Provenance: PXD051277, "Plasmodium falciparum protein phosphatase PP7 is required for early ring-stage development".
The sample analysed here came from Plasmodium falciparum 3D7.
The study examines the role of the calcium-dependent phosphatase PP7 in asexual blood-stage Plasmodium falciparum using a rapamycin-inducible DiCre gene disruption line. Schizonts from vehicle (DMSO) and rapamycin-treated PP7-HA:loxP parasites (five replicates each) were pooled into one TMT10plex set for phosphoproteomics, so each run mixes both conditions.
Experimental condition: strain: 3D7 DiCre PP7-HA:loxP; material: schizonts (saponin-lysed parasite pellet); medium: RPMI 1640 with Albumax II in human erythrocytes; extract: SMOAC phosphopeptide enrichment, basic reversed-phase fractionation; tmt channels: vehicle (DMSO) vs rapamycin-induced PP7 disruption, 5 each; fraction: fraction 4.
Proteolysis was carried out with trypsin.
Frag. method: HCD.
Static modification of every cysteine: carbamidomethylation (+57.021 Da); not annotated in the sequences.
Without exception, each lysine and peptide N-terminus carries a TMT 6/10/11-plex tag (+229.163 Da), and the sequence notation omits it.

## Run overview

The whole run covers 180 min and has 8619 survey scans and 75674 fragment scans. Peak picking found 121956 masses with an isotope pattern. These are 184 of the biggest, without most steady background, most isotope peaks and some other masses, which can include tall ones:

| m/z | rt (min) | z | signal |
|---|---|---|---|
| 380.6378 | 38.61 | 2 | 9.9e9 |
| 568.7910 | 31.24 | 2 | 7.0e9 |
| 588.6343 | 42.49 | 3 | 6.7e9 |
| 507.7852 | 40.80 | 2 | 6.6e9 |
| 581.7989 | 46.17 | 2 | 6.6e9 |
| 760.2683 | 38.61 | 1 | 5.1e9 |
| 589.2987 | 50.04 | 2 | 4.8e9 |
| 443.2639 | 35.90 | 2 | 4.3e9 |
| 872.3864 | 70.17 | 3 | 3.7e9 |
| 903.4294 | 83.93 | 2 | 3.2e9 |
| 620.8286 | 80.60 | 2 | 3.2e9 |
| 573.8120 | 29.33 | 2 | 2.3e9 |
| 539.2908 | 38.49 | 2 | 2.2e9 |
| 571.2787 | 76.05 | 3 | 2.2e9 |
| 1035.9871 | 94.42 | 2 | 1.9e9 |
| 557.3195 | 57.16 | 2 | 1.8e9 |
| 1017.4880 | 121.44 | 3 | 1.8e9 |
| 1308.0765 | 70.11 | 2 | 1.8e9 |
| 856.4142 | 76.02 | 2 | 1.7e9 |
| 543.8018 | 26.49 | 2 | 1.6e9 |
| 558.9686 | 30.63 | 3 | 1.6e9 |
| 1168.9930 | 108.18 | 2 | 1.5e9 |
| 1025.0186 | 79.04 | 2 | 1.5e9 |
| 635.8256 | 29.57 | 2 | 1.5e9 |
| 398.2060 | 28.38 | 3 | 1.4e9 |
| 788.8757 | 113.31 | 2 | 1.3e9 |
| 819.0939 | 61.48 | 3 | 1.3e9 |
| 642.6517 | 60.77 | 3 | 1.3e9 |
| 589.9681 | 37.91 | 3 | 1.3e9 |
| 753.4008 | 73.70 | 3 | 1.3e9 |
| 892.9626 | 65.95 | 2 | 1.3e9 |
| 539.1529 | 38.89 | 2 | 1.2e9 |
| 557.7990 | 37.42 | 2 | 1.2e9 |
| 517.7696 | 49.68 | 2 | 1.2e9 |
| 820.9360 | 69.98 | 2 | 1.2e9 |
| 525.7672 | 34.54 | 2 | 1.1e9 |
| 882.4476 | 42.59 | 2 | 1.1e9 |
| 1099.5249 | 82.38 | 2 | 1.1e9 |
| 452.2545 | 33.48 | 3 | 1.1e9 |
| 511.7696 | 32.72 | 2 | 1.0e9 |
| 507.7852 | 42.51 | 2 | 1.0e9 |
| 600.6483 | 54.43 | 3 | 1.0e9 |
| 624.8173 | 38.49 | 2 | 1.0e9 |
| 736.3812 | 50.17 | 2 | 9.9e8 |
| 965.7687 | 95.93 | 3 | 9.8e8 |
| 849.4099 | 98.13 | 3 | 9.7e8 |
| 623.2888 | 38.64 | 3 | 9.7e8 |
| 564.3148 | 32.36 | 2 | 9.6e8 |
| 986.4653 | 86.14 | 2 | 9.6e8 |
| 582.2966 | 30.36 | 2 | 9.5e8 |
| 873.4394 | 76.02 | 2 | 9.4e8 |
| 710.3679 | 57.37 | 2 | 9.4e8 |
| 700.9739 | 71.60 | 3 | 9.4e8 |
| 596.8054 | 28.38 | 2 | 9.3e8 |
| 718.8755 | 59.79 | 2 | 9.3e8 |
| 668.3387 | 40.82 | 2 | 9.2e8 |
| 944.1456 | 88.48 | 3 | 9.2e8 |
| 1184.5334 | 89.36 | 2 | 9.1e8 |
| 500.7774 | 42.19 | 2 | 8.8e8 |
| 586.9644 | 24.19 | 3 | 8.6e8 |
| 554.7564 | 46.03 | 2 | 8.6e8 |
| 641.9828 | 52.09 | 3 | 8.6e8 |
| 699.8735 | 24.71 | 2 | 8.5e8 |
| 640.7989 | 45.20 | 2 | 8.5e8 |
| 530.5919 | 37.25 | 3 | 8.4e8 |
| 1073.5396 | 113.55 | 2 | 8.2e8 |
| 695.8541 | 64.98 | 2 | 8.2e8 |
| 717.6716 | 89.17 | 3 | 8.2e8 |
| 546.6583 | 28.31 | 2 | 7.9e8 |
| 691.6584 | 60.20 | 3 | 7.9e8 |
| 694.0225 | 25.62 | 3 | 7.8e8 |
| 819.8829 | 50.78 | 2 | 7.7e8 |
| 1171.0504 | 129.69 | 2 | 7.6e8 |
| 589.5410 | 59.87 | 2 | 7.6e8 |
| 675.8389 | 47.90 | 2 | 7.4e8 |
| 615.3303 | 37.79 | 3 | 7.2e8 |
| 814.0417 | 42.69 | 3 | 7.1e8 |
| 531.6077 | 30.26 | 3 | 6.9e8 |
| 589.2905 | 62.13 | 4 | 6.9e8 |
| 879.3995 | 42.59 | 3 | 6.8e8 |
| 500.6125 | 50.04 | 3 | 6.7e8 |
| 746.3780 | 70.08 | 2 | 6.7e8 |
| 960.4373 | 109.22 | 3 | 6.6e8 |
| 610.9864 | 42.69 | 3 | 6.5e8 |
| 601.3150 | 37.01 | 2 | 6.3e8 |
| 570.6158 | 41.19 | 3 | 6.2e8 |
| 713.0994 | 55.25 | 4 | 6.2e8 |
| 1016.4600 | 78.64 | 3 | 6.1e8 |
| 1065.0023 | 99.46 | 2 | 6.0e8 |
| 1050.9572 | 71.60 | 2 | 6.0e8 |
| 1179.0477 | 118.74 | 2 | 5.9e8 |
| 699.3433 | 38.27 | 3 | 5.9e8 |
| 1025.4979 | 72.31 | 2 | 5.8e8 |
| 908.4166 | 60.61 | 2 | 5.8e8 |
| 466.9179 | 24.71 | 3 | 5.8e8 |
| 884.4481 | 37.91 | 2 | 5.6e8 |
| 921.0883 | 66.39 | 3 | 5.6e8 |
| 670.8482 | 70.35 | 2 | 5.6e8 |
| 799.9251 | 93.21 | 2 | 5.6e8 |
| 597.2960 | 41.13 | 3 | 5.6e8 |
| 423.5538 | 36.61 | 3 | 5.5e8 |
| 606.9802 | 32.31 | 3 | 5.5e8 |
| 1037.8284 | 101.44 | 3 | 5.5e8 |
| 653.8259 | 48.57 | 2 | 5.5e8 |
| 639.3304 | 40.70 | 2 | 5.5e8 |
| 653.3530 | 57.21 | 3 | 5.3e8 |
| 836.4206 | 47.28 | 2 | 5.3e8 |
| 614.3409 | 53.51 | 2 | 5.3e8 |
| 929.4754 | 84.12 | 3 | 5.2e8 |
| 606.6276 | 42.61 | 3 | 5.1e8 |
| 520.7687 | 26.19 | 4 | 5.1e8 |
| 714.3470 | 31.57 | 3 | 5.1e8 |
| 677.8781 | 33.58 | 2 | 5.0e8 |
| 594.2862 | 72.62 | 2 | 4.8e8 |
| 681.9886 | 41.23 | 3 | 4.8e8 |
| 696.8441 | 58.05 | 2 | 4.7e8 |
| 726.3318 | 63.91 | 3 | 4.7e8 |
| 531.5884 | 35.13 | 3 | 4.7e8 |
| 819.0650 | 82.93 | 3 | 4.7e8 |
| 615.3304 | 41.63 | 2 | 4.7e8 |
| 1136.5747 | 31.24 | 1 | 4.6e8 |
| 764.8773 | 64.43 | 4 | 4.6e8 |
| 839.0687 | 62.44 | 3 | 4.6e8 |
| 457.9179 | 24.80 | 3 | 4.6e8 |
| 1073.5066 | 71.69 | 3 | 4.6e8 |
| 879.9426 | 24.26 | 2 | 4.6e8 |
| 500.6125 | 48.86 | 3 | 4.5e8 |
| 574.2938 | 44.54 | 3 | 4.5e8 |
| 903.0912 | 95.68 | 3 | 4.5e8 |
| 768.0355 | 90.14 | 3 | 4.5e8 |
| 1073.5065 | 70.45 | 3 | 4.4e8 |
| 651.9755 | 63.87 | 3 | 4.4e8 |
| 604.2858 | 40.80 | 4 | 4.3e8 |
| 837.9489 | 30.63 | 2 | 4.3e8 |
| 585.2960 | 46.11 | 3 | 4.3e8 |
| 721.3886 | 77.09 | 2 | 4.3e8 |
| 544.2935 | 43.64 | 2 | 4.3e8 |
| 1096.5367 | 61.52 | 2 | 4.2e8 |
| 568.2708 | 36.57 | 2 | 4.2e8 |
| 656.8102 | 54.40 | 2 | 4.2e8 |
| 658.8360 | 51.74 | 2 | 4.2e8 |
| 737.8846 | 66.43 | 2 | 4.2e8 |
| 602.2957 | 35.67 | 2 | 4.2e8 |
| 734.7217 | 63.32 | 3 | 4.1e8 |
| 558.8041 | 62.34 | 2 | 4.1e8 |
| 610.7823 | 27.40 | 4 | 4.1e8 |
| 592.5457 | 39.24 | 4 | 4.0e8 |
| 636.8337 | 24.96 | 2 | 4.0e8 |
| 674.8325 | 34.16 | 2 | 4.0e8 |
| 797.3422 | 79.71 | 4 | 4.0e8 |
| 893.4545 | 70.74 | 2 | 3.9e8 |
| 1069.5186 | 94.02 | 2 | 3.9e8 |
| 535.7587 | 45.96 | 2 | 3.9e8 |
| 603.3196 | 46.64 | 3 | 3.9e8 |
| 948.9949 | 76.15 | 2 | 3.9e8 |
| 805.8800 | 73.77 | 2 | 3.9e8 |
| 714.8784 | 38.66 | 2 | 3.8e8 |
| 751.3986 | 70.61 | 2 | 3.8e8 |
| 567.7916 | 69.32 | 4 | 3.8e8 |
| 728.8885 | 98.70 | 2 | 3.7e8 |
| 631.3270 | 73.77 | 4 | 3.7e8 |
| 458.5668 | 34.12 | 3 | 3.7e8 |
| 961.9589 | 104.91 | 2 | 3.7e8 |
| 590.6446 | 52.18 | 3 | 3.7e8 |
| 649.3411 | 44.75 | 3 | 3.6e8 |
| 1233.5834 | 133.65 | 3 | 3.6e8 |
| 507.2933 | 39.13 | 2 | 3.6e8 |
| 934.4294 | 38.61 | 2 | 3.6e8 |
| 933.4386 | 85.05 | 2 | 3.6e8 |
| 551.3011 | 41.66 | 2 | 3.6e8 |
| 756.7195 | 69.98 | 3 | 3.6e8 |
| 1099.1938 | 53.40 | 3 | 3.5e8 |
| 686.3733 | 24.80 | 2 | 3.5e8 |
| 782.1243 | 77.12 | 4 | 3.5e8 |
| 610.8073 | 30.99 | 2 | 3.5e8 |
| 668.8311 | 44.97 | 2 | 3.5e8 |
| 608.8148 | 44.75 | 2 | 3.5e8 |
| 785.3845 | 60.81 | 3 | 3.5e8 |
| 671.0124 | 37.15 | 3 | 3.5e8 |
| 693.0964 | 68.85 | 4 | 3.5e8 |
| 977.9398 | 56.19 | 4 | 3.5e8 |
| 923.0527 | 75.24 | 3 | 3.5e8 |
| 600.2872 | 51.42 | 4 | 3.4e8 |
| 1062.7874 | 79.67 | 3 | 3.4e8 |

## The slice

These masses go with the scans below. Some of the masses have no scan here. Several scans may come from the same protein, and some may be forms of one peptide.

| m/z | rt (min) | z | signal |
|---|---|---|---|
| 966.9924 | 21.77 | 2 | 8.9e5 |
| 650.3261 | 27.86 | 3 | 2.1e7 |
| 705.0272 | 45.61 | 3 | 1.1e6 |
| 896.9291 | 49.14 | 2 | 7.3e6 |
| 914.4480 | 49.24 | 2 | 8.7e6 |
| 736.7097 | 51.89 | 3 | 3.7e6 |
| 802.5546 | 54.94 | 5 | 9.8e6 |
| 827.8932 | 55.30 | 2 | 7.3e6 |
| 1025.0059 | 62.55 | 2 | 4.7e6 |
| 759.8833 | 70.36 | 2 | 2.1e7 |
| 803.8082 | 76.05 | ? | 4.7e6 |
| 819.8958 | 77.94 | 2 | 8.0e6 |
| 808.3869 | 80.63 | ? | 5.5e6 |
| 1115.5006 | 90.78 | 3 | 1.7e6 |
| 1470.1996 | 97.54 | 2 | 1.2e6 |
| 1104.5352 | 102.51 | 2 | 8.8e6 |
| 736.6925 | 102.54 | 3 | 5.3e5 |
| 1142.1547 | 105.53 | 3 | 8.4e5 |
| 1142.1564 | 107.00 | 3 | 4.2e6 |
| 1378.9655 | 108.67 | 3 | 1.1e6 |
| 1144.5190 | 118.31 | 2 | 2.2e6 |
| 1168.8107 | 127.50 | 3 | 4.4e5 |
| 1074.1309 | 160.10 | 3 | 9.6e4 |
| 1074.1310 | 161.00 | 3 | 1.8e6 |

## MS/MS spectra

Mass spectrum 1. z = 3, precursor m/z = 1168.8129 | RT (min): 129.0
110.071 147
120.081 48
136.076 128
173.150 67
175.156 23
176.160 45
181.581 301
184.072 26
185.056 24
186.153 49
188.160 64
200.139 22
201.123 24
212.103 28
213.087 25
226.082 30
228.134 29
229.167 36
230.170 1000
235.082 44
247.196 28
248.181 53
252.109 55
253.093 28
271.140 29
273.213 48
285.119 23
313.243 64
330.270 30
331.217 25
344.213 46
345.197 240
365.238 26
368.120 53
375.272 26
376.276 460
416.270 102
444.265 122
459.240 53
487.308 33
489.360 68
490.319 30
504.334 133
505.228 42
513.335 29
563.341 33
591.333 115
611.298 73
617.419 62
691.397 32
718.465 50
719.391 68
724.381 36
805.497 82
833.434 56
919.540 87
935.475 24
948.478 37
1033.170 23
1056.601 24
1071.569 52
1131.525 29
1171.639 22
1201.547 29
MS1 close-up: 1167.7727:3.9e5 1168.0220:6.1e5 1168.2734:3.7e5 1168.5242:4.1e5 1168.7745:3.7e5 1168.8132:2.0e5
Proposed peptides:
- DVFQNNS(+79.97)DS(+79.97)Y(+79.97)IS(+79.97)SNDVNHNSTIQK	25%
- DVFQNNS(+79.97)DS(+79.97)YIS(+79.97)S(+79.97)NDVNHNSTIQK	25%
- DVFQNNS(+79.97)DSY(+79.97)IS(+79.97)S(+79.97)NDVNHNSTIQK	20%
- DVFQNNS(+79.97)DS(+79.97)Y(+79.97)ISS(+79.97)NDVNHNSTIQK	20%
Positional isomers that this scan does not fully resolve.
Ion assignments, taking the likeliest candidate:
Imm-H 110.071
Imm-F 120.081
Imm-Y 136.076
whole tag 230.170
int(NH) 252.109
b1 345.197
int(IS(+79.97)S) 368.120
y1 376.276
a2 416.270
b2 444.265
y2-NH3 487.308
y2 504.334
a3 563.341
b3 591.333
y3 617.419
a4 691.397
y4 718.465
b4 719.391
y5 805.497
b5 833.434
y6 919.540
y7 1056.601
b8-H3PO4 1131.525

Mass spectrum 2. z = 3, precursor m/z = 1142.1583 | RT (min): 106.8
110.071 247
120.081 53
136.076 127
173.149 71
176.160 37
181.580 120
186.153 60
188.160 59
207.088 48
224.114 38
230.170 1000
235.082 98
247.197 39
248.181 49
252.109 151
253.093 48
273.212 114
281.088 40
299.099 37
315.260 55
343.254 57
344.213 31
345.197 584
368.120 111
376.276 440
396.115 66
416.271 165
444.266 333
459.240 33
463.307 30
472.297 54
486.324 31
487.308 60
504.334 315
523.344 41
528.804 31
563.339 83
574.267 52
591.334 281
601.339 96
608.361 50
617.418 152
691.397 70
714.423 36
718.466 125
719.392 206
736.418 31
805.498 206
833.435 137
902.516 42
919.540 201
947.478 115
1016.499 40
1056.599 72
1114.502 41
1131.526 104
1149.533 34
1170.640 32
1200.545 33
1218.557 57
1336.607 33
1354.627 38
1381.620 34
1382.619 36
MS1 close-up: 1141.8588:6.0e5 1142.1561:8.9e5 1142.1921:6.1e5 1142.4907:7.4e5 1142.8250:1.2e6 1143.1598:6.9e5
Proposed peptides:
- DVFQNNSDS(+79.97)YIS(+79.97)S(+79.97)NDVNHNSTIQK	65%
- DVFQNNS(+79.97)DSYIS(+79.97)S(+79.97)NDVNHNSTIQK	10%
- DVFQNNSDS(+79.97)Y(+79.97)IS(+79.97)SNDVNHNSTIQK	5%
- DVFQNNSDS(+79.97)Y(+79.97)ISS(+79.97)NDVNHNSTIQK	5%
Positional isomers that this scan does not fully resolve.
Ion assignments, taking the likeliest candidate:
Imm-H 110.071
Imm-F 120.081
Imm-Y 136.076
int(NH-CO) 224.114
whole tag 230.170
int(NH) 252.109
int(IS(+79.97)-CO) 253.093
int(IS(+79.97)) 281.088
b1 345.197
y1 376.276
a2 416.271
b2 444.266
y2-H2O 486.324
y2-NH3 487.308
y2 504.334
y7++ 528.804
a3 563.339
b3 591.334
y3 617.418
a4 691.397
y4 718.466
b4 719.392
y5 805.498
b5 833.435
y6-NH3 902.516
y6 919.540
b6 947.478
b7-H2O 1016.499
y7 1056.599
b8-H2O 1131.526
b8 1149.533
y8 1170.640
b9-H3PO4 1218.557
b10-H3PO4 1381.620
b10-H3PO4 13C 1382.619

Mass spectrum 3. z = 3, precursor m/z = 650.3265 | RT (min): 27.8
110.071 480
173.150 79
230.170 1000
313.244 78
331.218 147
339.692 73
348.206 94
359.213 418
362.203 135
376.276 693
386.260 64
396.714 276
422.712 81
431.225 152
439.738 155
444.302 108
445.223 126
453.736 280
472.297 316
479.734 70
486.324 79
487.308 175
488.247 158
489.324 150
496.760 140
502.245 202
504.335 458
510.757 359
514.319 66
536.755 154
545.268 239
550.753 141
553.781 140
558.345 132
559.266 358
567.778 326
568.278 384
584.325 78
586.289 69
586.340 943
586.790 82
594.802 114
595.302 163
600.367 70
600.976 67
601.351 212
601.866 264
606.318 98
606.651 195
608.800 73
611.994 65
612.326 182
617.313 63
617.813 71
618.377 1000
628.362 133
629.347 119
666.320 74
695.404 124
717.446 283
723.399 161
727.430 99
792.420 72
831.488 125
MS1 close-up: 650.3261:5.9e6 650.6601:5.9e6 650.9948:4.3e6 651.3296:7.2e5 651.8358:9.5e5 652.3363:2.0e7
Proposed peptides:
- EINHS(+79.97)NNNVNQK	99%
Ion assignments:
Imm-H 110.071
whole tag 230.170
a1 331.218
b1 359.213
b4++ 362.203
y1 376.276
b5-H3PO4++ 396.714
a2 444.302
b6-H3PO4++ 453.736
b2 472.297
y2-H2O 486.324
y2-NH3 487.308
y2 504.335
b7-H3PO4++ 510.757
a3 558.345
b8-H3PO4++ 567.778
b8-H3PO4++ 13C 568.278
b3 586.340
y3-H2O 600.367
y3-NH3 601.351
b9-H3PO4++ 617.313
b9-H3PO4++ 13C 617.813
y3 618.377
a4 695.404
y4 717.446
b4 723.399
b5-H3PO4 792.420
y5 831.488

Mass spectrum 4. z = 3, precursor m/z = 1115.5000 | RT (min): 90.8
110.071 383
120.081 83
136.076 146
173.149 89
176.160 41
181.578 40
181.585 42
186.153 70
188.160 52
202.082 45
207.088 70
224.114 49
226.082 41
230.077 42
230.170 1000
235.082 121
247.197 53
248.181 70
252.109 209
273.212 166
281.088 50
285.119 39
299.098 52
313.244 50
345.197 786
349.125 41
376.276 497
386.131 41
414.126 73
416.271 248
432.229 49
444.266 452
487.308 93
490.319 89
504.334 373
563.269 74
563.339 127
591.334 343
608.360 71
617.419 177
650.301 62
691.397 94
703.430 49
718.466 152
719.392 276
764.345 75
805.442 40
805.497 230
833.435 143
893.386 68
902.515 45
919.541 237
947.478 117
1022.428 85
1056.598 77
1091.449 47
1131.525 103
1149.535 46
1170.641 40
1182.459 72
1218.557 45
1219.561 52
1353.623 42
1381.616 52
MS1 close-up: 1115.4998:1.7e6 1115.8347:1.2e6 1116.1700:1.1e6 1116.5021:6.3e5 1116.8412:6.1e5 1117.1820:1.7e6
Proposed peptides:
- DVFQNNSDS(+79.97)YIS(+79.97)SNDVNHNSTIQK	35%
- DVFQNNSDS(+79.97)YISS(+79.97)NDVNHNSTIQK	25%
- DVFQNNSDSYIS(+79.97)S(+79.97)NDVNHNSTIQK	15%
- DVFQNNS(+79.97)DSYIS(+79.97)SNDVNHNSTIQK	5%
Positional isomers that this scan does not fully resolve.
Ion assignments, taking the likeliest candidate:
Imm-H 110.071
Imm-F 120.081
Imm-Y 136.076
int(NS) 202.082
int(NH-CO) 224.114
int(ND) 230.077
whole tag 230.170
int(NH) 252.109
int(IS(+79.97)) 281.088
b1 345.197
y1 376.276
a2 416.271
b2 444.266
y2-NH3 487.308
y2 504.334
a3 563.339
b3 591.334
y3 617.419
a4 691.397
y4 718.466
b4 719.392
a5 805.442
y5 805.497
b5 833.435
y6-NH3 902.515
y6 919.541
b6 947.478
y7 1056.598
b8-H2O 1131.525
b8 1149.535
y8 1170.641
b9-H3PO4 1218.557
b9-H3PO4 13C 1219.561
b10-H3PO4 1381.616

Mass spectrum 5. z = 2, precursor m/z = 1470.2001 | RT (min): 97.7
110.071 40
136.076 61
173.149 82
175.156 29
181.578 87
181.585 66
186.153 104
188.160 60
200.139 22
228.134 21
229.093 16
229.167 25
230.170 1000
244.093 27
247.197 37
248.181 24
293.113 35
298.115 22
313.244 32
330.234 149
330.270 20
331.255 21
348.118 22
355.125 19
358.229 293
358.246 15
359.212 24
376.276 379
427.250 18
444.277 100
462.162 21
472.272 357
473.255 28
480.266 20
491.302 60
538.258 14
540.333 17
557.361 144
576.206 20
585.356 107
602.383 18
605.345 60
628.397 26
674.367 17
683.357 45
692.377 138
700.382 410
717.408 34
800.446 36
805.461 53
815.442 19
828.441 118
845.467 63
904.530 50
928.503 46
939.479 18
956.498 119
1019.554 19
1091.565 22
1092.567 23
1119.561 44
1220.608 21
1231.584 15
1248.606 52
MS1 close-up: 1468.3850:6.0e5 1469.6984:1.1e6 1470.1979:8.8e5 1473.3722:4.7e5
Proposed peptides:
- QNIDQQYEINNSY(+79.97)DVISNDK with an M+1 precursor	60%
- QNIDQQYEINNS(+79.97)YDVISNDK with an M+1 precursor	35%
Positional isomers that this scan does not fully resolve.
Ion assignments, taking the likeliest candidate:
Imm-Y 136.076
int(NI-CO) 200.139
int(NI) 228.134
int(NN) 229.093
whole tag 230.170
int(DQ) 244.093
int(YE) 293.113
a1 330.234
b1 358.229
y1 376.276
a2 444.277
b2 472.272
y2 491.302
a3 557.361
b3 585.356
y3 605.345
y4-H2O 674.367
b4-NH3 683.357
y4 692.377
b4 700.382
a5 800.446
y5 805.461
b5 828.441
y6 904.530
a6 928.503
b6-NH3 939.479
b6 956.498
y7 1019.554
a7 1091.565
a7 13C 1092.567
b7 1119.561
a8 1220.608
b8-NH3 1231.584
b8 1248.606

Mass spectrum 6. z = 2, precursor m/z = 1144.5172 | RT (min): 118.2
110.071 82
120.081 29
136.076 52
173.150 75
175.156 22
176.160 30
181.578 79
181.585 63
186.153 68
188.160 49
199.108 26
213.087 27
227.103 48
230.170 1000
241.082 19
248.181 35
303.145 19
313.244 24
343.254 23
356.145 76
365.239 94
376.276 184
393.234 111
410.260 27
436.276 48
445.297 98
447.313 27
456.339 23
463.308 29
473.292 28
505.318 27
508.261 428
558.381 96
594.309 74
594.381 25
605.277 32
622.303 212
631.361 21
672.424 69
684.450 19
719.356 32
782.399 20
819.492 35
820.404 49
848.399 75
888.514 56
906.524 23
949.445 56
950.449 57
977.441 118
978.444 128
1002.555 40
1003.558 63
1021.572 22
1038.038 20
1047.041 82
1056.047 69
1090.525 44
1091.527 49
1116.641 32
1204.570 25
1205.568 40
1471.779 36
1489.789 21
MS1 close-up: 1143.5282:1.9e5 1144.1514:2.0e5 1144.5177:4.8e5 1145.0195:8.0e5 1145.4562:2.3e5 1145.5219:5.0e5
Proposed peptides:
- YDNPEEINS(+79.97)FNIS(+79.97)K	99%
Ion assignments:
Imm-F 120.081
Imm-Y 136.076
whole tag 230.170
int(PEE) 356.145
a1 365.239
y1 376.276
b1 393.234
y2-H3PO4 445.297
b2 508.261
y3-H3PO4 558.381
a3 594.309
b3-NH3 605.277
b3 622.303
y4-H3PO4 672.424
b4 719.356
y5-H3PO4 819.492
a5 820.404
b5 848.399
a6 949.445
a6 13C 950.449
b6 977.441
b6 13C 978.444
b7 1090.525
b7 13C 1091.527
b8 1204.570

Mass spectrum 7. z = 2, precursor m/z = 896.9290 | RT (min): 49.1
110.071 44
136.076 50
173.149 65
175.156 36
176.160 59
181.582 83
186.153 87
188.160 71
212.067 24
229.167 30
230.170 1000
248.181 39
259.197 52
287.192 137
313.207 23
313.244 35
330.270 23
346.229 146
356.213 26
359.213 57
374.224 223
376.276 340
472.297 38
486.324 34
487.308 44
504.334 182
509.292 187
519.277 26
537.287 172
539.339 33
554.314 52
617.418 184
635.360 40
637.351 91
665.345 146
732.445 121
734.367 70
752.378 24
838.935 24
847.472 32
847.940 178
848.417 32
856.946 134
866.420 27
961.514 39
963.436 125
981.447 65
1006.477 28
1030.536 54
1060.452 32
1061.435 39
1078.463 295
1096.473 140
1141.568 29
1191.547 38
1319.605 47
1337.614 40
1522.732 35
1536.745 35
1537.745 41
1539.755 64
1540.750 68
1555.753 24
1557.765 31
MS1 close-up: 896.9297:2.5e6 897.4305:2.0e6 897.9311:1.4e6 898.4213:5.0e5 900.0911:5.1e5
Proposed peptides:
- GSYQS(+79.97)NDDIQK	99%
Ion assignments:
Imm-Y 136.076
whole tag 230.170
a1 259.197
b1 287.192
a2 346.229
b2-H2O 356.213
b2 374.224
y1 376.276
y2-H2O 486.324
y2-NH3 487.308
y2 504.334
a3 509.292
b3-H2O 519.277
b3 537.287
y3 617.418
a4 637.351
b4 665.345
y4 732.445
b5-H3PO4 734.367
y5 847.472
parent-H3PO4++ 847.940
b6-H3PO4 848.417
y6 961.514
b7-H3PO4 963.436
y7-H3PO4 1030.536
b8-H3PO4 1078.463
b9-H3PO4 1191.547
b10-H3PO4 1319.605

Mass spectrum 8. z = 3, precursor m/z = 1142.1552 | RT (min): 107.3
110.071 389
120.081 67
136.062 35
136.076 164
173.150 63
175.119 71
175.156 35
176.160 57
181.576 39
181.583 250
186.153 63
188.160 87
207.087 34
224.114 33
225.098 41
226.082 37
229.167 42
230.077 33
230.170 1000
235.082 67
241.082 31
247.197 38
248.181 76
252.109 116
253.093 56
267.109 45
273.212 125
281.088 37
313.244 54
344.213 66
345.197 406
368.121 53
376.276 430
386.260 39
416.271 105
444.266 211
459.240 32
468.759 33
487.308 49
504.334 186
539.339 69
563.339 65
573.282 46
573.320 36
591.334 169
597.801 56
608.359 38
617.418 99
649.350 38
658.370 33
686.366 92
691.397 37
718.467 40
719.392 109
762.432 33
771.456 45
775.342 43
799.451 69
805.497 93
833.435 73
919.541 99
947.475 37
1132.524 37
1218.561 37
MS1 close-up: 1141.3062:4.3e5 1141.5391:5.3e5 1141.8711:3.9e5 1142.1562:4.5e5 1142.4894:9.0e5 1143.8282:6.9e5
Proposed peptides:
- DVFQNNS(+79.97)DSYIS(+79.97)S(+79.97)NDVNHNSTIQK	20%
- DVFQNNS(+79.97)DSY(+79.97)IS(+79.97)SNDVNHNSTIQK	15%
- DVFQNNS(+79.97)DSY(+79.97)ISS(+79.97)NDVNHNSTIQK	15%
- DVFQNNSDS(+79.97)YIS(+79.97)S(+79.97)NDVNHNSTIQK	10%
Positional isomers that this scan does not fully resolve.
Ion assignments, taking the likeliest candidate:
Imm-H 110.071
Imm-F 120.081
Imm-Y 136.076
int(NH-CO) 224.114
int(ND) 230.077
whole tag 230.170
int(NH) 252.109
int(IS(+79.97)-CO) 253.093
int(IS(+79.97)) 281.088
b1 345.197
y1 376.276
a2 416.271
b2 444.266
y2-NH3 487.308
y2 504.334
a3 563.339
b3-H2O 573.320
b3 591.334
y3 617.418
a4 691.397
y4 718.467
b4 719.392
y5 805.497
b5 833.435
y6 919.541
b6 947.475
b9-H3PO4 1218.561

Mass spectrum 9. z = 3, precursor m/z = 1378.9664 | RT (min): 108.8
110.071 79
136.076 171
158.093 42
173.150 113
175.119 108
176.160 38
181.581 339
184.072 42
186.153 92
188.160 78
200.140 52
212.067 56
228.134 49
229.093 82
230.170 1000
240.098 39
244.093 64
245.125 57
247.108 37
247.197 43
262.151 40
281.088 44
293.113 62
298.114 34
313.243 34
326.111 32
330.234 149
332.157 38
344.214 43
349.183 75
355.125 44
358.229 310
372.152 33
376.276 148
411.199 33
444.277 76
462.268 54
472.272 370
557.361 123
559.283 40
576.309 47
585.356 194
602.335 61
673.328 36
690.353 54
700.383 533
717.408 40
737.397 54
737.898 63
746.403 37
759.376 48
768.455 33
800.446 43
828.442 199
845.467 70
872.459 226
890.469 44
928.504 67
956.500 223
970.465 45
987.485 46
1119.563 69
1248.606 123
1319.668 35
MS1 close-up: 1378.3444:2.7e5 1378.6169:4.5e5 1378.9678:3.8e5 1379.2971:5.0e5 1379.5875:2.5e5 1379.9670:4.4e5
Proposed peptides:
- QNIDQQYEINNSYDVIS(+79.97)NDKEDIS(+79.97)NNLSSR with an M+1 precursor	40%
- QNIDQQYEINNSY(+79.97)DVISNDKEDIS(+79.97)NNLSSR with an M+1 precursor	30%
- QNIDQQYEINNS(+79.97)YDVISNDKEDIS(+79.97)NNLSSR with an M+1 precursor	30%
Positional isomers that this scan does not fully resolve.
Ion assignments, taking the likeliest candidate:
Imm-Y 136.076
y1-NH3 158.093
y1 175.119
int(NI-CO) 200.140
int(NI) 228.134
int(NN) 229.093
whole tag 230.170
int(DQ) 244.093
y2-NH3 245.125
y2 262.151
int(IS(+79.97)) 281.088
int(YE) 293.113
a1 330.234
y3-NH3 332.157
y3 349.183
b1 358.229
int(DQQ) 372.152
a2 444.277
y4 462.268
b2 472.272
a3 557.361
y5-NH3 559.283
y5 576.309
b3 585.356
int(DKE) 602.335
y6-NH3 673.328
y6 690.353
b4 700.383
y11-H3PO4++ 737.397
y11-H3PO4++ 13C 737.898
y7-H3PO4 759.376
a5 800.446
b5 828.442
y8-H3PO4 872.459
a6 928.504
b6 956.500
y9-H3PO4 987.485
b7 1119.563
b8 1248.606

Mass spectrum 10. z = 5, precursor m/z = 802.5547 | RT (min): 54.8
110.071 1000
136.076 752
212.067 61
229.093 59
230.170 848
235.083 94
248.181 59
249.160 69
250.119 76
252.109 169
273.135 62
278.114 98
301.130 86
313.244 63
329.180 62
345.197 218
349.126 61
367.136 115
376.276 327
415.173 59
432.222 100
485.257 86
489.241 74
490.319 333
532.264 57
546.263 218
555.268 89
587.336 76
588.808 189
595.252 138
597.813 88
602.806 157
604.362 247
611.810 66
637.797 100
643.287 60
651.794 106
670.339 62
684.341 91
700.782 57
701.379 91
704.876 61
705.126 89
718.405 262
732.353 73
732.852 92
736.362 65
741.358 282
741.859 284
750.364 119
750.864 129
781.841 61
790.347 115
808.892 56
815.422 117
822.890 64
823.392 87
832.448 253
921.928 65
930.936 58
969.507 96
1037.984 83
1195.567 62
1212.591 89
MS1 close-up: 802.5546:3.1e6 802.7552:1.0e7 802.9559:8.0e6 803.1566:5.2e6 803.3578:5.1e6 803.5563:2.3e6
Proposed peptides:
- DSS(+79.97)RHS(+79.97)NNIYNYQSVDNHYINEHNNNNK	50%
- DS(+79.97)SRHS(+79.97)NNIYNYQSVDNHYINEHNNNNK	25%
Positional isomers that this scan does not fully resolve.
Ion assignments, taking the likeliest candidate:
Imm-H 110.071
Imm-Y 136.076
int(NN) 229.093
whole tag 230.170
int(YN-CO) 250.119
int(NH) 252.109
int(HY-CO) 273.135
int(YN) 278.114
int(HY) 301.130
b4-H3PO4++ 329.180
b1 345.197
int(DNH) 367.136
y1 376.276
int(NHY) 415.173
y6++ 485.257
y2 490.319
y3-NH3 587.336
b8-H3PO4++ 595.252
y3 604.362
b9-H3PO4++ 651.794
b9++ 700.782
y4-NH3 701.379
y4 718.405
y10-NH3++ 736.362
b11-H3PO4++ 790.347
y5-NH3 815.422
y5 832.448
y6 969.507
y8-NH3 1195.567
y8 1212.591

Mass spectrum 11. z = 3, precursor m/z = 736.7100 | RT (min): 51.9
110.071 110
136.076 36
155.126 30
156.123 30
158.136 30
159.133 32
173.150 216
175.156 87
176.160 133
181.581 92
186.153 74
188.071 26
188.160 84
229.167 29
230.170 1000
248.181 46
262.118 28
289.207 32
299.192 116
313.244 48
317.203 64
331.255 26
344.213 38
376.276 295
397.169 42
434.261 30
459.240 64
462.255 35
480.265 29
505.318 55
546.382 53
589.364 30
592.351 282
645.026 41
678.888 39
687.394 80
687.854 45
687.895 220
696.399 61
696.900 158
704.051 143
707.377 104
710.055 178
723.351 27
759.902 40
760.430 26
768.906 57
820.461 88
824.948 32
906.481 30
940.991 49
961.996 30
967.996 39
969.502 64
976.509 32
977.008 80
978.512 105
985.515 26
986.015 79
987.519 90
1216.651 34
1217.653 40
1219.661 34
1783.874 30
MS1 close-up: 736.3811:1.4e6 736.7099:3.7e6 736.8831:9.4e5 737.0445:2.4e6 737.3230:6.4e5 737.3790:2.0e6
Proposed peptides:
- S(+79.97)YENNNKLDSEK	99%
Ion assignments:
Imm-Y 136.076
whole tag 230.170
y1 376.276
b1 397.169
b2-H3PO4 462.255
y2 505.318
y6++ 589.364
y3 592.351
parent-H3PO4+++ 704.051
y4 707.377
b9-H3PO4++ 759.902
y9++ 760.430
y5 820.461
y10++ 824.948
y11++ 906.481

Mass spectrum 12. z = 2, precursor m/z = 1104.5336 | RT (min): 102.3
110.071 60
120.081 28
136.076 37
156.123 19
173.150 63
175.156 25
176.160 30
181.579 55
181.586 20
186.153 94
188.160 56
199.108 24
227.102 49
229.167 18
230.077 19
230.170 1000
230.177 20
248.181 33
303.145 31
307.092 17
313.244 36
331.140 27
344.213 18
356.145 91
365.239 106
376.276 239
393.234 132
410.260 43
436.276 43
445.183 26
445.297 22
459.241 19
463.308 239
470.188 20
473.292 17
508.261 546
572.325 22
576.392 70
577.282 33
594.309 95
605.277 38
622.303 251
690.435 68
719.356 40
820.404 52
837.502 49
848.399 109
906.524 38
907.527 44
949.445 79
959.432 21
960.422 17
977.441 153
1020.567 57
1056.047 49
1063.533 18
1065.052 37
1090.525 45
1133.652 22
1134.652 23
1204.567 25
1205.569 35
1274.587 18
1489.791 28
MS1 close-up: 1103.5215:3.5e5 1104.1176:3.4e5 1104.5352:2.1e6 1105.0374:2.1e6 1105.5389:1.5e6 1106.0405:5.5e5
Relative to scan 6, this peptide measures about 79.97 Da lighter. Shared peaks include that scan's b2, b3, b4, b5, b6, b7, b8 and y1.
Proposed peptides:
- YDNPEEINS(+79.97)FNISK	99%
Ion assignments:
Imm-F 120.081
Imm-Y 136.076
int(PE-CO) 199.108
int(PE) 227.102
int(DN) 230.077
whole tag 230.170
int(PEE) 356.145
a1 365.239
y1 376.276
b1 393.234
y2-H2O 445.297
y2 463.308
int(NPEE) 470.188
b2 508.261
y3 576.392
a3 594.309
b3-NH3 605.277
b3 622.303
y4 690.435
b4 719.356
a5 820.404
y5 837.502
b5 848.399
y6-H3PO4 906.524
y6-H3PO4 13C 907.527
a6 949.445
b6-H2O 959.432
b6-NH3 960.422
b6 977.441
y7-H3PO4 1020.567
b7 1090.525
y8-H3PO4 1133.652
y8-H3PO4 13C 1134.652
b8 1204.567
b8 13C 1205.569

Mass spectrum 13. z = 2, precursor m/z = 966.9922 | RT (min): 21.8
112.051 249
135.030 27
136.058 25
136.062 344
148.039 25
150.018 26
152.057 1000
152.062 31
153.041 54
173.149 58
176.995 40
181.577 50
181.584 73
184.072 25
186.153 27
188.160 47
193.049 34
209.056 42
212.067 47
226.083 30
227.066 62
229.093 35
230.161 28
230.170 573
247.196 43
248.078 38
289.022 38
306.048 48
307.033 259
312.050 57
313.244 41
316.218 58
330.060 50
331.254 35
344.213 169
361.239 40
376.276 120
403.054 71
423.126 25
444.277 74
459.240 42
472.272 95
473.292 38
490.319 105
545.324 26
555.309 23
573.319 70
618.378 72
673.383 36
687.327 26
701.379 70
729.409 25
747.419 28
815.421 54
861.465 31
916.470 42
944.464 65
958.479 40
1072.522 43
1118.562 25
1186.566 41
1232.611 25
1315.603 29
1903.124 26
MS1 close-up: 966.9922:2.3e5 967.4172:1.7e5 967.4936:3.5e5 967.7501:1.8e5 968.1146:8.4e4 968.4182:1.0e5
Proposed peptides:
- NQTQNEQNEQNK	99%
Ion assignments:
whole tag 230.170
a1 316.218
b1 344.213
y1 376.276
a2 444.277
b2 472.272
y2-NH3 473.292
y2 490.319
a3 545.324
b3-H2O 555.309
b3 573.319
y3 618.378
a4 673.383
b4 701.379
y4-H2O 729.409
y4 747.419
b5 815.421
y5 861.465
a6 916.470
b6 944.464
parent-NH3++ 958.479
b7 1072.522
y7 1118.562
b8 1186.566
y8 1232.611
b9 1315.603

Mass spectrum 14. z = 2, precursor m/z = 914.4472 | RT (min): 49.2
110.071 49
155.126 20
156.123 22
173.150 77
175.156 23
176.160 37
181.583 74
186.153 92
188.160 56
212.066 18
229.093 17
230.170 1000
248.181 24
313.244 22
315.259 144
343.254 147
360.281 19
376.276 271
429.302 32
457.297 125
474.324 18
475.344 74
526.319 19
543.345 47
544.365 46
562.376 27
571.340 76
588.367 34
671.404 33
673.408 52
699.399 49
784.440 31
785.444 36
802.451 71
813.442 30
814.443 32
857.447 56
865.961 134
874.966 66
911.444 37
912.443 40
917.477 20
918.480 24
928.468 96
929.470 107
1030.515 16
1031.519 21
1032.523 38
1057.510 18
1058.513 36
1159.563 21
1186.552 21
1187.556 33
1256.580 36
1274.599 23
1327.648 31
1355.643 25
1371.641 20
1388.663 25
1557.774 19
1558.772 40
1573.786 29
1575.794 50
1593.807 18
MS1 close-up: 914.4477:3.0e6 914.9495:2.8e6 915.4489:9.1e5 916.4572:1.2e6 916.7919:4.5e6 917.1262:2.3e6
Proposed peptides:
- LNNQNDEES(+79.97)VK	99%
Ion assignments:
whole tag 230.170
a1 315.259
b1 343.254
y1 376.276
a2 429.302
b2 457.297
y2 475.344
a3 543.345
y3-H3PO4 544.365
b3 571.340
a4 671.404
y4-H3PO4 673.408
b4 699.399
a5 785.444
y5-H3PO4 802.451
b5 813.442
b6-NH3 911.444
b6-NH3 13C 912.443
y6-H3PO4 917.477
b6 928.468
b6 13C 929.470
y7-H3PO4 1031.519
b7 1057.510
b8 1186.552

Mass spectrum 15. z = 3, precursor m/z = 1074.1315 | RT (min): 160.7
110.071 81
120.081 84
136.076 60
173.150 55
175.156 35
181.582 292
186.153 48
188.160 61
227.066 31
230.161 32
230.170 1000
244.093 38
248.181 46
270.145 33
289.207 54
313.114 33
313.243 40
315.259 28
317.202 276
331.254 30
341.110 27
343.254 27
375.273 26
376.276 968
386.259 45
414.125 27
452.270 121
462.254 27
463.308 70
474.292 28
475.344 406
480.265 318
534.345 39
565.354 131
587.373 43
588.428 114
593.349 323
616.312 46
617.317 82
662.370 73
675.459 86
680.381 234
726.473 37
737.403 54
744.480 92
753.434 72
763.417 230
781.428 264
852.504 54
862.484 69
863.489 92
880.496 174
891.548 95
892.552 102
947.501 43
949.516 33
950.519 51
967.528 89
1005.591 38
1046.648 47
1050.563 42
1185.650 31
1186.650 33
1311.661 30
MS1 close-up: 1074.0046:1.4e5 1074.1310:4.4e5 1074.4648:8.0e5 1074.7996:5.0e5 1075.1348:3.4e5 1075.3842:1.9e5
Proposed peptides:
- SYISTVSTQDNDS(+79.97)DQS(+79.97)NFS(+79.97)SLVK	75%
- SYISTVST(+79.97)QDNDSDQS(+79.97)NFS(+79.97)SLVK	10%
- SYISTVST(+79.97)QDNDS(+79.97)DQSNFS(+79.97)SLVK	5%
Positional isomers that this scan does not fully resolve.
Ion assignments, taking the likeliest candidate:
Imm-F 120.081
Imm-Y 136.076
whole tag 230.170
int(QD) 244.093
a1 289.207
b1 317.202
y1 376.276
a2 452.270
b2-H2O 462.254
y2 475.344
b2 480.265
a3 565.354
y3 588.428
b3 593.349
b4-H2O 662.370
y4 675.459
b4 680.381
y5-H3PO4 744.480
a5 753.434
b5-H2O 763.417
b5 781.428
a6 852.504
b6-H2O 862.484
b6 880.496
y6-H3PO4 891.548
y6-H3PO4 13C 892.552
b7-H2O 949.516
b7 967.528
y7-H3PO4 1005.591
b8-H2O 1050.563
b10 1311.661

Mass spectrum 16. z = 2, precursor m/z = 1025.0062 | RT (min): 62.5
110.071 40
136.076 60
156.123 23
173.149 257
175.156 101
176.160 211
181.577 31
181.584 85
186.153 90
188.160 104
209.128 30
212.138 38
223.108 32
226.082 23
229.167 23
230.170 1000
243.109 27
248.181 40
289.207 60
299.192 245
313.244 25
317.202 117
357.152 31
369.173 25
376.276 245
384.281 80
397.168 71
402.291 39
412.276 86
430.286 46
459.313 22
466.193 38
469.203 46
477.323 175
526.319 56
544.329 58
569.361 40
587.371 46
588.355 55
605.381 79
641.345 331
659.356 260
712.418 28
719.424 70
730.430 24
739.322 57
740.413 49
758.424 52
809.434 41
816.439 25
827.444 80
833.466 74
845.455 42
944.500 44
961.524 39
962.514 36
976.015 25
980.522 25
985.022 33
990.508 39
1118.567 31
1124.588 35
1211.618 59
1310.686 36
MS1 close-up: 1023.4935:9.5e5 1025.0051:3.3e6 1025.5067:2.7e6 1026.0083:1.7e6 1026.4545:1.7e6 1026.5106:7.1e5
Proposed peptides:
- S(+79.97)LNDVSYQNNQTK	98%
Ion assignments:
Imm-Y 136.076
whole tag 230.170
int(QNN) 357.152
a1 369.173
y1 376.276
b1 397.168
b2-H3PO4 412.276
y2-H2O 459.313
y2 477.323
b3-H3PO4 526.319
y3-H2O 587.371
y3-NH3 588.355
y3 605.381
b4-H3PO4 641.345
y4 719.424
b4 739.322
b5-H3PO4 740.413
y5-NH3 816.439
b6-H3PO4 827.444
y5 833.466
y6-NH3 944.500
y6 961.524
parent-H3PO4++ 976.015
b7-H3PO4 990.508
b8-H3PO4 1118.567
y7 1124.588
y8 1211.618
y9 1310.686

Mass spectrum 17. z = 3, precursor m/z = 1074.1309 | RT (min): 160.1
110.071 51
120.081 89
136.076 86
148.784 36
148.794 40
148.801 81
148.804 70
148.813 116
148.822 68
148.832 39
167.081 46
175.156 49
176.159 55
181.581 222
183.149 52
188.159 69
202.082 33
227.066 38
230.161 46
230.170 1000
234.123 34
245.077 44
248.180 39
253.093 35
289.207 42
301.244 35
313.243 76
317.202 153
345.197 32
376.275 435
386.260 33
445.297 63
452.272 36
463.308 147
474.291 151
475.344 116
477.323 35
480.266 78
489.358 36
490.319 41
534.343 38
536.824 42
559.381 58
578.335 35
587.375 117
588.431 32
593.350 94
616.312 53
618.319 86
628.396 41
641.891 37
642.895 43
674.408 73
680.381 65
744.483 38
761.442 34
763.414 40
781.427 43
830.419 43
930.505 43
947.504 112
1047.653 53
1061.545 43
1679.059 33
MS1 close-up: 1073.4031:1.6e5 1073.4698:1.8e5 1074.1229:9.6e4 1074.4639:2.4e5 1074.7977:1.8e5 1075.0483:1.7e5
Proposed peptides:
- SYISTVS(+79.97)TQDNDSDQS(+79.97)NFS(+79.97)SLVK	15%
- SYISTVS(+79.97)TQDNDSDQS(+79.97)NFSS(+79.97)LVK	15%
- SYISTVS(+79.97)TQDNDS(+79.97)DQSNFS(+79.97)SLVK	10%
- SYISTVS(+79.97)TQDNDS(+79.97)DQSNFSS(+79.97)LVK	10%
Positional isomers that this scan does not fully resolve.
Ion assignments, taking the likeliest candidate:
Imm-F 120.081
Imm-Y 136.076
whole tag 230.170
a1 289.207
b1 317.202
y1 376.275
a2 452.272
y2 475.344
b2 480.266
y3 588.431
b3 593.350
b4 680.381
y5-H3PO4 744.483
b5-H2O 763.414
b5 781.427

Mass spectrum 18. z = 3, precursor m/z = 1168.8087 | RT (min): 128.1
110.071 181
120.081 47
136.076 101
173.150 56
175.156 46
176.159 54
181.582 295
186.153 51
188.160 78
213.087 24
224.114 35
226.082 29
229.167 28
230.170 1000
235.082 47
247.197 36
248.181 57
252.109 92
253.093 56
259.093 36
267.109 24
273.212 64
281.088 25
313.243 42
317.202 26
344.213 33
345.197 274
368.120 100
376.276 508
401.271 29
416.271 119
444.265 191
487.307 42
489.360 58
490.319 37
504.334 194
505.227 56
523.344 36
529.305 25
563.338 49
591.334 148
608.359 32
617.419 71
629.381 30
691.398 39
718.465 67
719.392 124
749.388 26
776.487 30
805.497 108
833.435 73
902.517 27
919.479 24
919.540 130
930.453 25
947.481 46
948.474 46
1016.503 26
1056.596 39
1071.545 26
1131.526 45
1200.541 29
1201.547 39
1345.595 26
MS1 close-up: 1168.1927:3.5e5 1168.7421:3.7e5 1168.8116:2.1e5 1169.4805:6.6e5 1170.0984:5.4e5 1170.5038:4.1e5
Proposed peptides:
- DVFQNNS(+79.97)DS(+79.97)YIS(+79.97)S(+79.97)NDVNHNSTIQK	25%
- DVFQNNS(+79.97)DS(+79.97)Y(+79.97)IS(+79.97)SNDVNHNSTIQK	25%
- DVFQNNS(+79.97)DSY(+79.97)IS(+79.97)S(+79.97)NDVNHNSTIQK	20%
- DVFQNNS(+79.97)DS(+79.97)Y(+79.97)ISS(+79.97)NDVNHNSTIQK	20%
Positional isomers that this scan does not fully resolve.
Ion assignments, taking the likeliest candidate:
Imm-H 110.071
Imm-F 120.081
Imm-Y 136.076
int(NH-CO) 224.114
whole tag 230.170
int(NH) 252.109
int(IS(+79.97)-CO) 253.093
int(IS(+79.97)) 281.088
a1 317.202
b1 345.197
y1 376.276
a2 416.271
b2 444.265
y2-NH3 487.307
y2 504.334
a3 563.338
b3 591.334
y3 617.419
a4 691.398
y4 718.465
b4 719.392
y5 805.497
b5 833.435
y6-NH3 902.517
a6 919.479
y6 919.540
b6-NH3 930.453
b6 947.481
b7-H3PO4 1016.503
y7 1056.596
b8-H3PO4 1131.526

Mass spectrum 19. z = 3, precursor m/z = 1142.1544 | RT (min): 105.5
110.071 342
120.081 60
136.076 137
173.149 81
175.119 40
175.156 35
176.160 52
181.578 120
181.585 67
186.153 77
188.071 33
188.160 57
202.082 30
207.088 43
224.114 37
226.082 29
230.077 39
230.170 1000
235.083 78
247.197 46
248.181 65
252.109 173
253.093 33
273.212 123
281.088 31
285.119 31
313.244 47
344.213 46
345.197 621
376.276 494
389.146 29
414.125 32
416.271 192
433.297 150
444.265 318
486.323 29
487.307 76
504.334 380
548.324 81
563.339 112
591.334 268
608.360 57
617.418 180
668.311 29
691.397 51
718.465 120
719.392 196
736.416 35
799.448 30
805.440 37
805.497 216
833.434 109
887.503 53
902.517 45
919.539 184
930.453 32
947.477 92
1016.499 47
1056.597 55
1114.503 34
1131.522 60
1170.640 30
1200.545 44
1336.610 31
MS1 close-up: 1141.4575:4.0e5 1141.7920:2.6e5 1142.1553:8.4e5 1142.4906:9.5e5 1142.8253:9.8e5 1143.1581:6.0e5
Proposed peptides:
- DVFQNNS(+79.97)DS(+79.97)YIS(+79.97)SNDVNHNSTIQK	20%
- DVFQNNS(+79.97)DS(+79.97)YISS(+79.97)NDVNHNSTIQK	15%
- DVFQNNS(+79.97)DSY(+79.97)IS(+79.97)SNDVNHNSTIQK	15%
- DVFQNNS(+79.97)DS(+79.97)Y(+79.97)ISSNDVNHNSTIQK	15%
Positional isomers that this scan does not fully resolve.
Ion assignments, taking the likeliest candidate:
Imm-H 110.071
Imm-F 120.081
Imm-Y 136.076
int(SN) 202.082
int(NH-CO) 224.114
int(ND) 230.077
whole tag 230.170
int(NH) 252.109
int(IS(+79.97)-CO) 253.093
int(IS(+79.97)) 281.088
b1 345.197
y1 376.276
a2 416.271
b2 444.265
y2-H2O 486.323
y2-NH3 487.307
y2 504.334
a3 563.339
b3 591.334
y3 617.418
a4 691.397
y4 718.465
b4 719.392
a5 805.440
y5 805.497
b5 833.434
y6-NH3 902.517
y6 919.539
b6-NH3 930.453
b6 947.477
b7-H3PO4 1016.499
y7 1056.597
b8-H3PO4 1131.522
y8 1170.640

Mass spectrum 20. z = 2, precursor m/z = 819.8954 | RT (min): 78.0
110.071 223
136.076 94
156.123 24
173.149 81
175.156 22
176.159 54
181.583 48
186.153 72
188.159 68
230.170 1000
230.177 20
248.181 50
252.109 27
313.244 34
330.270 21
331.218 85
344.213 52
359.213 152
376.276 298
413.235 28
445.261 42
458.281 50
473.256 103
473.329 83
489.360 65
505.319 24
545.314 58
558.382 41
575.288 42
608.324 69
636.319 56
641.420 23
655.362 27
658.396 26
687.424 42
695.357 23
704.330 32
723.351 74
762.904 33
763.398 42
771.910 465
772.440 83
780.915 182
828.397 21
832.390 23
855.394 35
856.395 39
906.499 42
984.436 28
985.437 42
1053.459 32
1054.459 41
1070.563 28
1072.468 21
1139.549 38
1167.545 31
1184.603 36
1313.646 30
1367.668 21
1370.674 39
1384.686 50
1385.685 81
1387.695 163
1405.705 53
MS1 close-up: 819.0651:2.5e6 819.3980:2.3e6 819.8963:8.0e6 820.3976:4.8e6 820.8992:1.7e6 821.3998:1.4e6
Proposed peptides:
- ENYSMES(+79.97)LK	99%
Ion assignments:
Imm-Y 136.076
whole tag 230.170
a1 331.218
y4-H3PO4++ 344.213
b1 359.213
y1 376.276
a2 445.261
b2 473.256
y2 489.360
y3-H3PO4 558.382
a3 608.324
b3 636.319
y4-H3PO4 687.424
a4 695.357
b4 723.351

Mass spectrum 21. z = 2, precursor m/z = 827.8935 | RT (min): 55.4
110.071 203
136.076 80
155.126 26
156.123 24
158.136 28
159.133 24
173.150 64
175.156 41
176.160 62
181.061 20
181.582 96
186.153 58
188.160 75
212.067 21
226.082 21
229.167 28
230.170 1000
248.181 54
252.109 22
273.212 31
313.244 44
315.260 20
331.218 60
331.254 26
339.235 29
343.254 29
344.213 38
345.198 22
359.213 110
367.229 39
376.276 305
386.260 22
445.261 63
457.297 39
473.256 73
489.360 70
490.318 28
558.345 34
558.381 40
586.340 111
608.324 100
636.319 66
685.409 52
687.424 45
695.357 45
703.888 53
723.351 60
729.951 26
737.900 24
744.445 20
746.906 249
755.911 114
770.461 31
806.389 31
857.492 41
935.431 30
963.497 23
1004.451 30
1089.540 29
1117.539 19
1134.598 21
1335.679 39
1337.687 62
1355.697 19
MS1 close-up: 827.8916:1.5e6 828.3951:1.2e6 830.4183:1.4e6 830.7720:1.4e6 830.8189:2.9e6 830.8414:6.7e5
Compared with scan 20, the neutral mass is about 16.00 Da heavier. Recurring here: scan 20's b1, b2, b3, b4, y1 and y2.
Proposed peptides:
- ENYSM(+15.99)ES(+79.97)LK	99%
Ion assignments:
Imm-Y 136.076
whole tag 230.170
a1 331.218
y4-H3PO4++ 344.213
b1 359.213
y1 376.276
a2 445.261
b2 473.256
y2 489.360
y3-H3PO4 558.381
a3 608.324
b3 636.319
y4-H3PO4 687.424
a4 695.357
b4 723.351
b5-CH4SO 806.389
b6-CH4SO 935.431

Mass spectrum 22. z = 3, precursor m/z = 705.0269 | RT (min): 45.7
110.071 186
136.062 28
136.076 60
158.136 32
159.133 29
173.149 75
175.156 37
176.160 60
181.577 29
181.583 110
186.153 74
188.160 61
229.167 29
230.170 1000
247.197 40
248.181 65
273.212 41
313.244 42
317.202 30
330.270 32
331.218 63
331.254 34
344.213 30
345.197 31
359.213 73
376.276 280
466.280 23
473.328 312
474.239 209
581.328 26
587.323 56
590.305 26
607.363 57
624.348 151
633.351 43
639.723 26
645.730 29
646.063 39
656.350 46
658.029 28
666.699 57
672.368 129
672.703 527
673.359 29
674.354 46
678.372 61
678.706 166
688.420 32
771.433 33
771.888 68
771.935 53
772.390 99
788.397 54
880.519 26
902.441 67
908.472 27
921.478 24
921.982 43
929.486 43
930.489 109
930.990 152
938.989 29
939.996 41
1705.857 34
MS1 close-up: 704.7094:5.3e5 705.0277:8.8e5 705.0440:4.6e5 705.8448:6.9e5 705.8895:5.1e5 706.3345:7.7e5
Proposed peptides:
- EDISNNLS(+79.97)SRNTPK	85%
- EDISNNLSS(+79.97)RNTPK	10%
Positional isomers that this scan does not fully resolve.
Ion assignments, taking the likeliest candidate:
whole tag 230.170
a1 331.218
b1 359.213
y1 376.276
y6++ 466.280
y2 473.328
b2 474.239
b3 587.323
b4-H2O 656.350
parent-H3PO4+++ 672.368
b4 674.354
y4 688.420
y12-H3PO4++ 771.433
b12-H3PO4++ 771.888
y12-H3PO4++ 13C 771.935
b12-H3PO4++ 13C 772.390
b5 788.397
b6 902.441

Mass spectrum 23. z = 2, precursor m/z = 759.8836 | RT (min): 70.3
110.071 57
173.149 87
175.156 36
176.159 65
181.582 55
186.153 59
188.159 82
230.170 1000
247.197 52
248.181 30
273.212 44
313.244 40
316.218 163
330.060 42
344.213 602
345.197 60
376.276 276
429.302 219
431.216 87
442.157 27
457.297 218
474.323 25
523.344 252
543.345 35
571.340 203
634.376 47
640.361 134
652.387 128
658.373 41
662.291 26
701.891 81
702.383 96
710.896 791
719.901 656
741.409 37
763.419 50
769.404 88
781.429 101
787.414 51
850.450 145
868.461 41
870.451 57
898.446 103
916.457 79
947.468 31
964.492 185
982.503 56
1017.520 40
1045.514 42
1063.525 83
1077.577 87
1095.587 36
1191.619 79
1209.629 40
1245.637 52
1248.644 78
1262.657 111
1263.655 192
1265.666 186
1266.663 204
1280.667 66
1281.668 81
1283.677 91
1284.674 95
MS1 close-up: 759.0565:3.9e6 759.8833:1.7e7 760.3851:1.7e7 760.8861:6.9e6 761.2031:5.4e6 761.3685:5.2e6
Proposed peptides:
- NINS(+79.97)EEFK	99%
Ion assignments:
whole tag 230.170
a1 316.218
b1 344.213
y1 376.276
a2 429.302
b2 457.297
y2 523.344
a3 543.345
b3 571.340
y3-H2O 634.376
b4-H3PO4 640.361
y3 652.387
parent-H3PO4++ 710.896
y4-H2O 763.419
b5-H3PO4 769.404
y4 781.429
y5-H3PO4 850.450
b6-H3PO4 898.446
y6-H3PO4 964.492
b7-H3PO4 1045.514
y7-H3PO4 1077.577

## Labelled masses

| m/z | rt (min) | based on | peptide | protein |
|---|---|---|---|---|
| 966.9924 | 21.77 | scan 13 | NQTQNEQNEQNK | Basal complex transmembrane protein 2 (C0H4K4) |
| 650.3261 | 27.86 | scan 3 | EINHS(+79.97)NNNVNQK | Basal complex transmembrane protein 2 (C0H4K4) |
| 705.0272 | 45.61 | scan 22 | EDISNNLS(+79.97)SRNTPK (site uncertain) | Basal complex transmembrane protein 2 (C0H4K4) |
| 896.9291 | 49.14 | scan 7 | GSYQS(+79.97)NDDIQK | Basal complex transmembrane protein 2 (C0H4K4) |
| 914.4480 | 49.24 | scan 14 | LNNQNDEES(+79.97)VK | Basal complex transmembrane protein 2 (C0H4K4) |
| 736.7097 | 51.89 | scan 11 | S(+79.97)YENNNKLDSEK | Basal complex transmembrane protein 2 (C0H4K4) |
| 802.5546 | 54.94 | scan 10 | DSS(+79.97)RHS(+79.97)NNIYNYQSVDNHYINEHNNNNK (uncertain) | Basal complex transmembrane protein 2 (C0H4K4), if the peptide is right |
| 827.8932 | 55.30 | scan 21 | ENYSM(+15.99)ES(+79.97)LK | Basal complex transmembrane protein 2 (C0H4K4) |
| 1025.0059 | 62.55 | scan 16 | S(+79.97)LNDVSYQNNQTK | Basal complex transmembrane protein 2 (C0H4K4) |
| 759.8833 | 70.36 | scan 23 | NINS(+79.97)EEFK | Basal complex transmembrane protein 2 (C0H4K4) |
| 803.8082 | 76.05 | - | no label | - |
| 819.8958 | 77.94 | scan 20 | ENYSMES(+79.97)LK | Basal complex transmembrane protein 2 (C0H4K4) |
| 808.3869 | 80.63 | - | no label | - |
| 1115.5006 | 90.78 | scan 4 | DVFQNNSDS(+79.97)YIS(+79.97)SNDVNHNSTIQK (only a guess) | Basal complex transmembrane protein 2 (C0H4K4), if the peptide is right |
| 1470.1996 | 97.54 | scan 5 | QNIDQQYEINNSY(+79.97)DVISNDK with an M+1 precursor (site uncertain) | Basal complex transmembrane protein 2 (C0H4K4) |
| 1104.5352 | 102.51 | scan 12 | YDNPEEINS(+79.97)FNISK | Basal complex transmembrane protein 2 (C0H4K4) |
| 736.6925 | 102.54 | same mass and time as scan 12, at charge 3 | YDNPEEINS(+79.97)FNISK | Basal complex transmembrane protein 2 (C0H4K4) |
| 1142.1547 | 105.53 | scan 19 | DVFQNNS(+79.97)DS(+79.97)YIS(+79.97)SNDVNHNSTIQK (only a guess) | Basal complex transmembrane protein 2 (C0H4K4), if the peptide is right |
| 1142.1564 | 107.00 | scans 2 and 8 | DVFQNNSDS(+79.97)YIS(+79.97)S(+79.97)NDVNHNSTIQK (site uncertain) | Basal complex transmembrane protein 2 (C0H4K4) |
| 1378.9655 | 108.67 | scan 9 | QNIDQQYEINNSYDVIS(+79.97)NDKEDIS(+79.97)NNLSSR with an M+1 precursor (site uncertain) | Basal complex transmembrane protein 2 (C0H4K4) |
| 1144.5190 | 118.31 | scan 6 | YDNPEEINS(+79.97)FNIS(+79.97)K | Basal complex transmembrane protein 2 (C0H4K4) |
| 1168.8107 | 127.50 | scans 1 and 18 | DVFQNNS(+79.97)DS(+79.97)YIS(+79.97)S(+79.97)NDVNHNSTIQK (site uncertain) | Basal complex transmembrane protein 2 (C0H4K4) |
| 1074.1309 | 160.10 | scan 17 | SYISTVS(+79.97)TQDNDSDQS(+79.97)NFS(+79.97)SLVK (only a guess) | Basal complex transmembrane protein 2 (C0H4K4), if the peptide is right |
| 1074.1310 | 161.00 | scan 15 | SYISTVSTQDNDS(+79.97)DQS(+79.97)NFS(+79.97)SLVK (site uncertain) | Basal complex transmembrane protein 2 (C0H4K4) |

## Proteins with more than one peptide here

- Scans 1, 2, 3, 5, 6, 7, 9, 11, 12, 13, 14, 15, 16, 18, 20, 21, 22 and 23: 14 peptides of Basal complex transmembrane protein 2 (PF3D7_0704100, C0H4K4). These scans cover residues 1629-1662, 1690-1701, 1916-1927, 2489-2509, 2597-2607, 2611-2624, 2743-2753, 2897-2904, 3042-3088 and 3272-3284 of its 3559 residues. Scans 4, 8, 10, 17 and 19 may belong here too.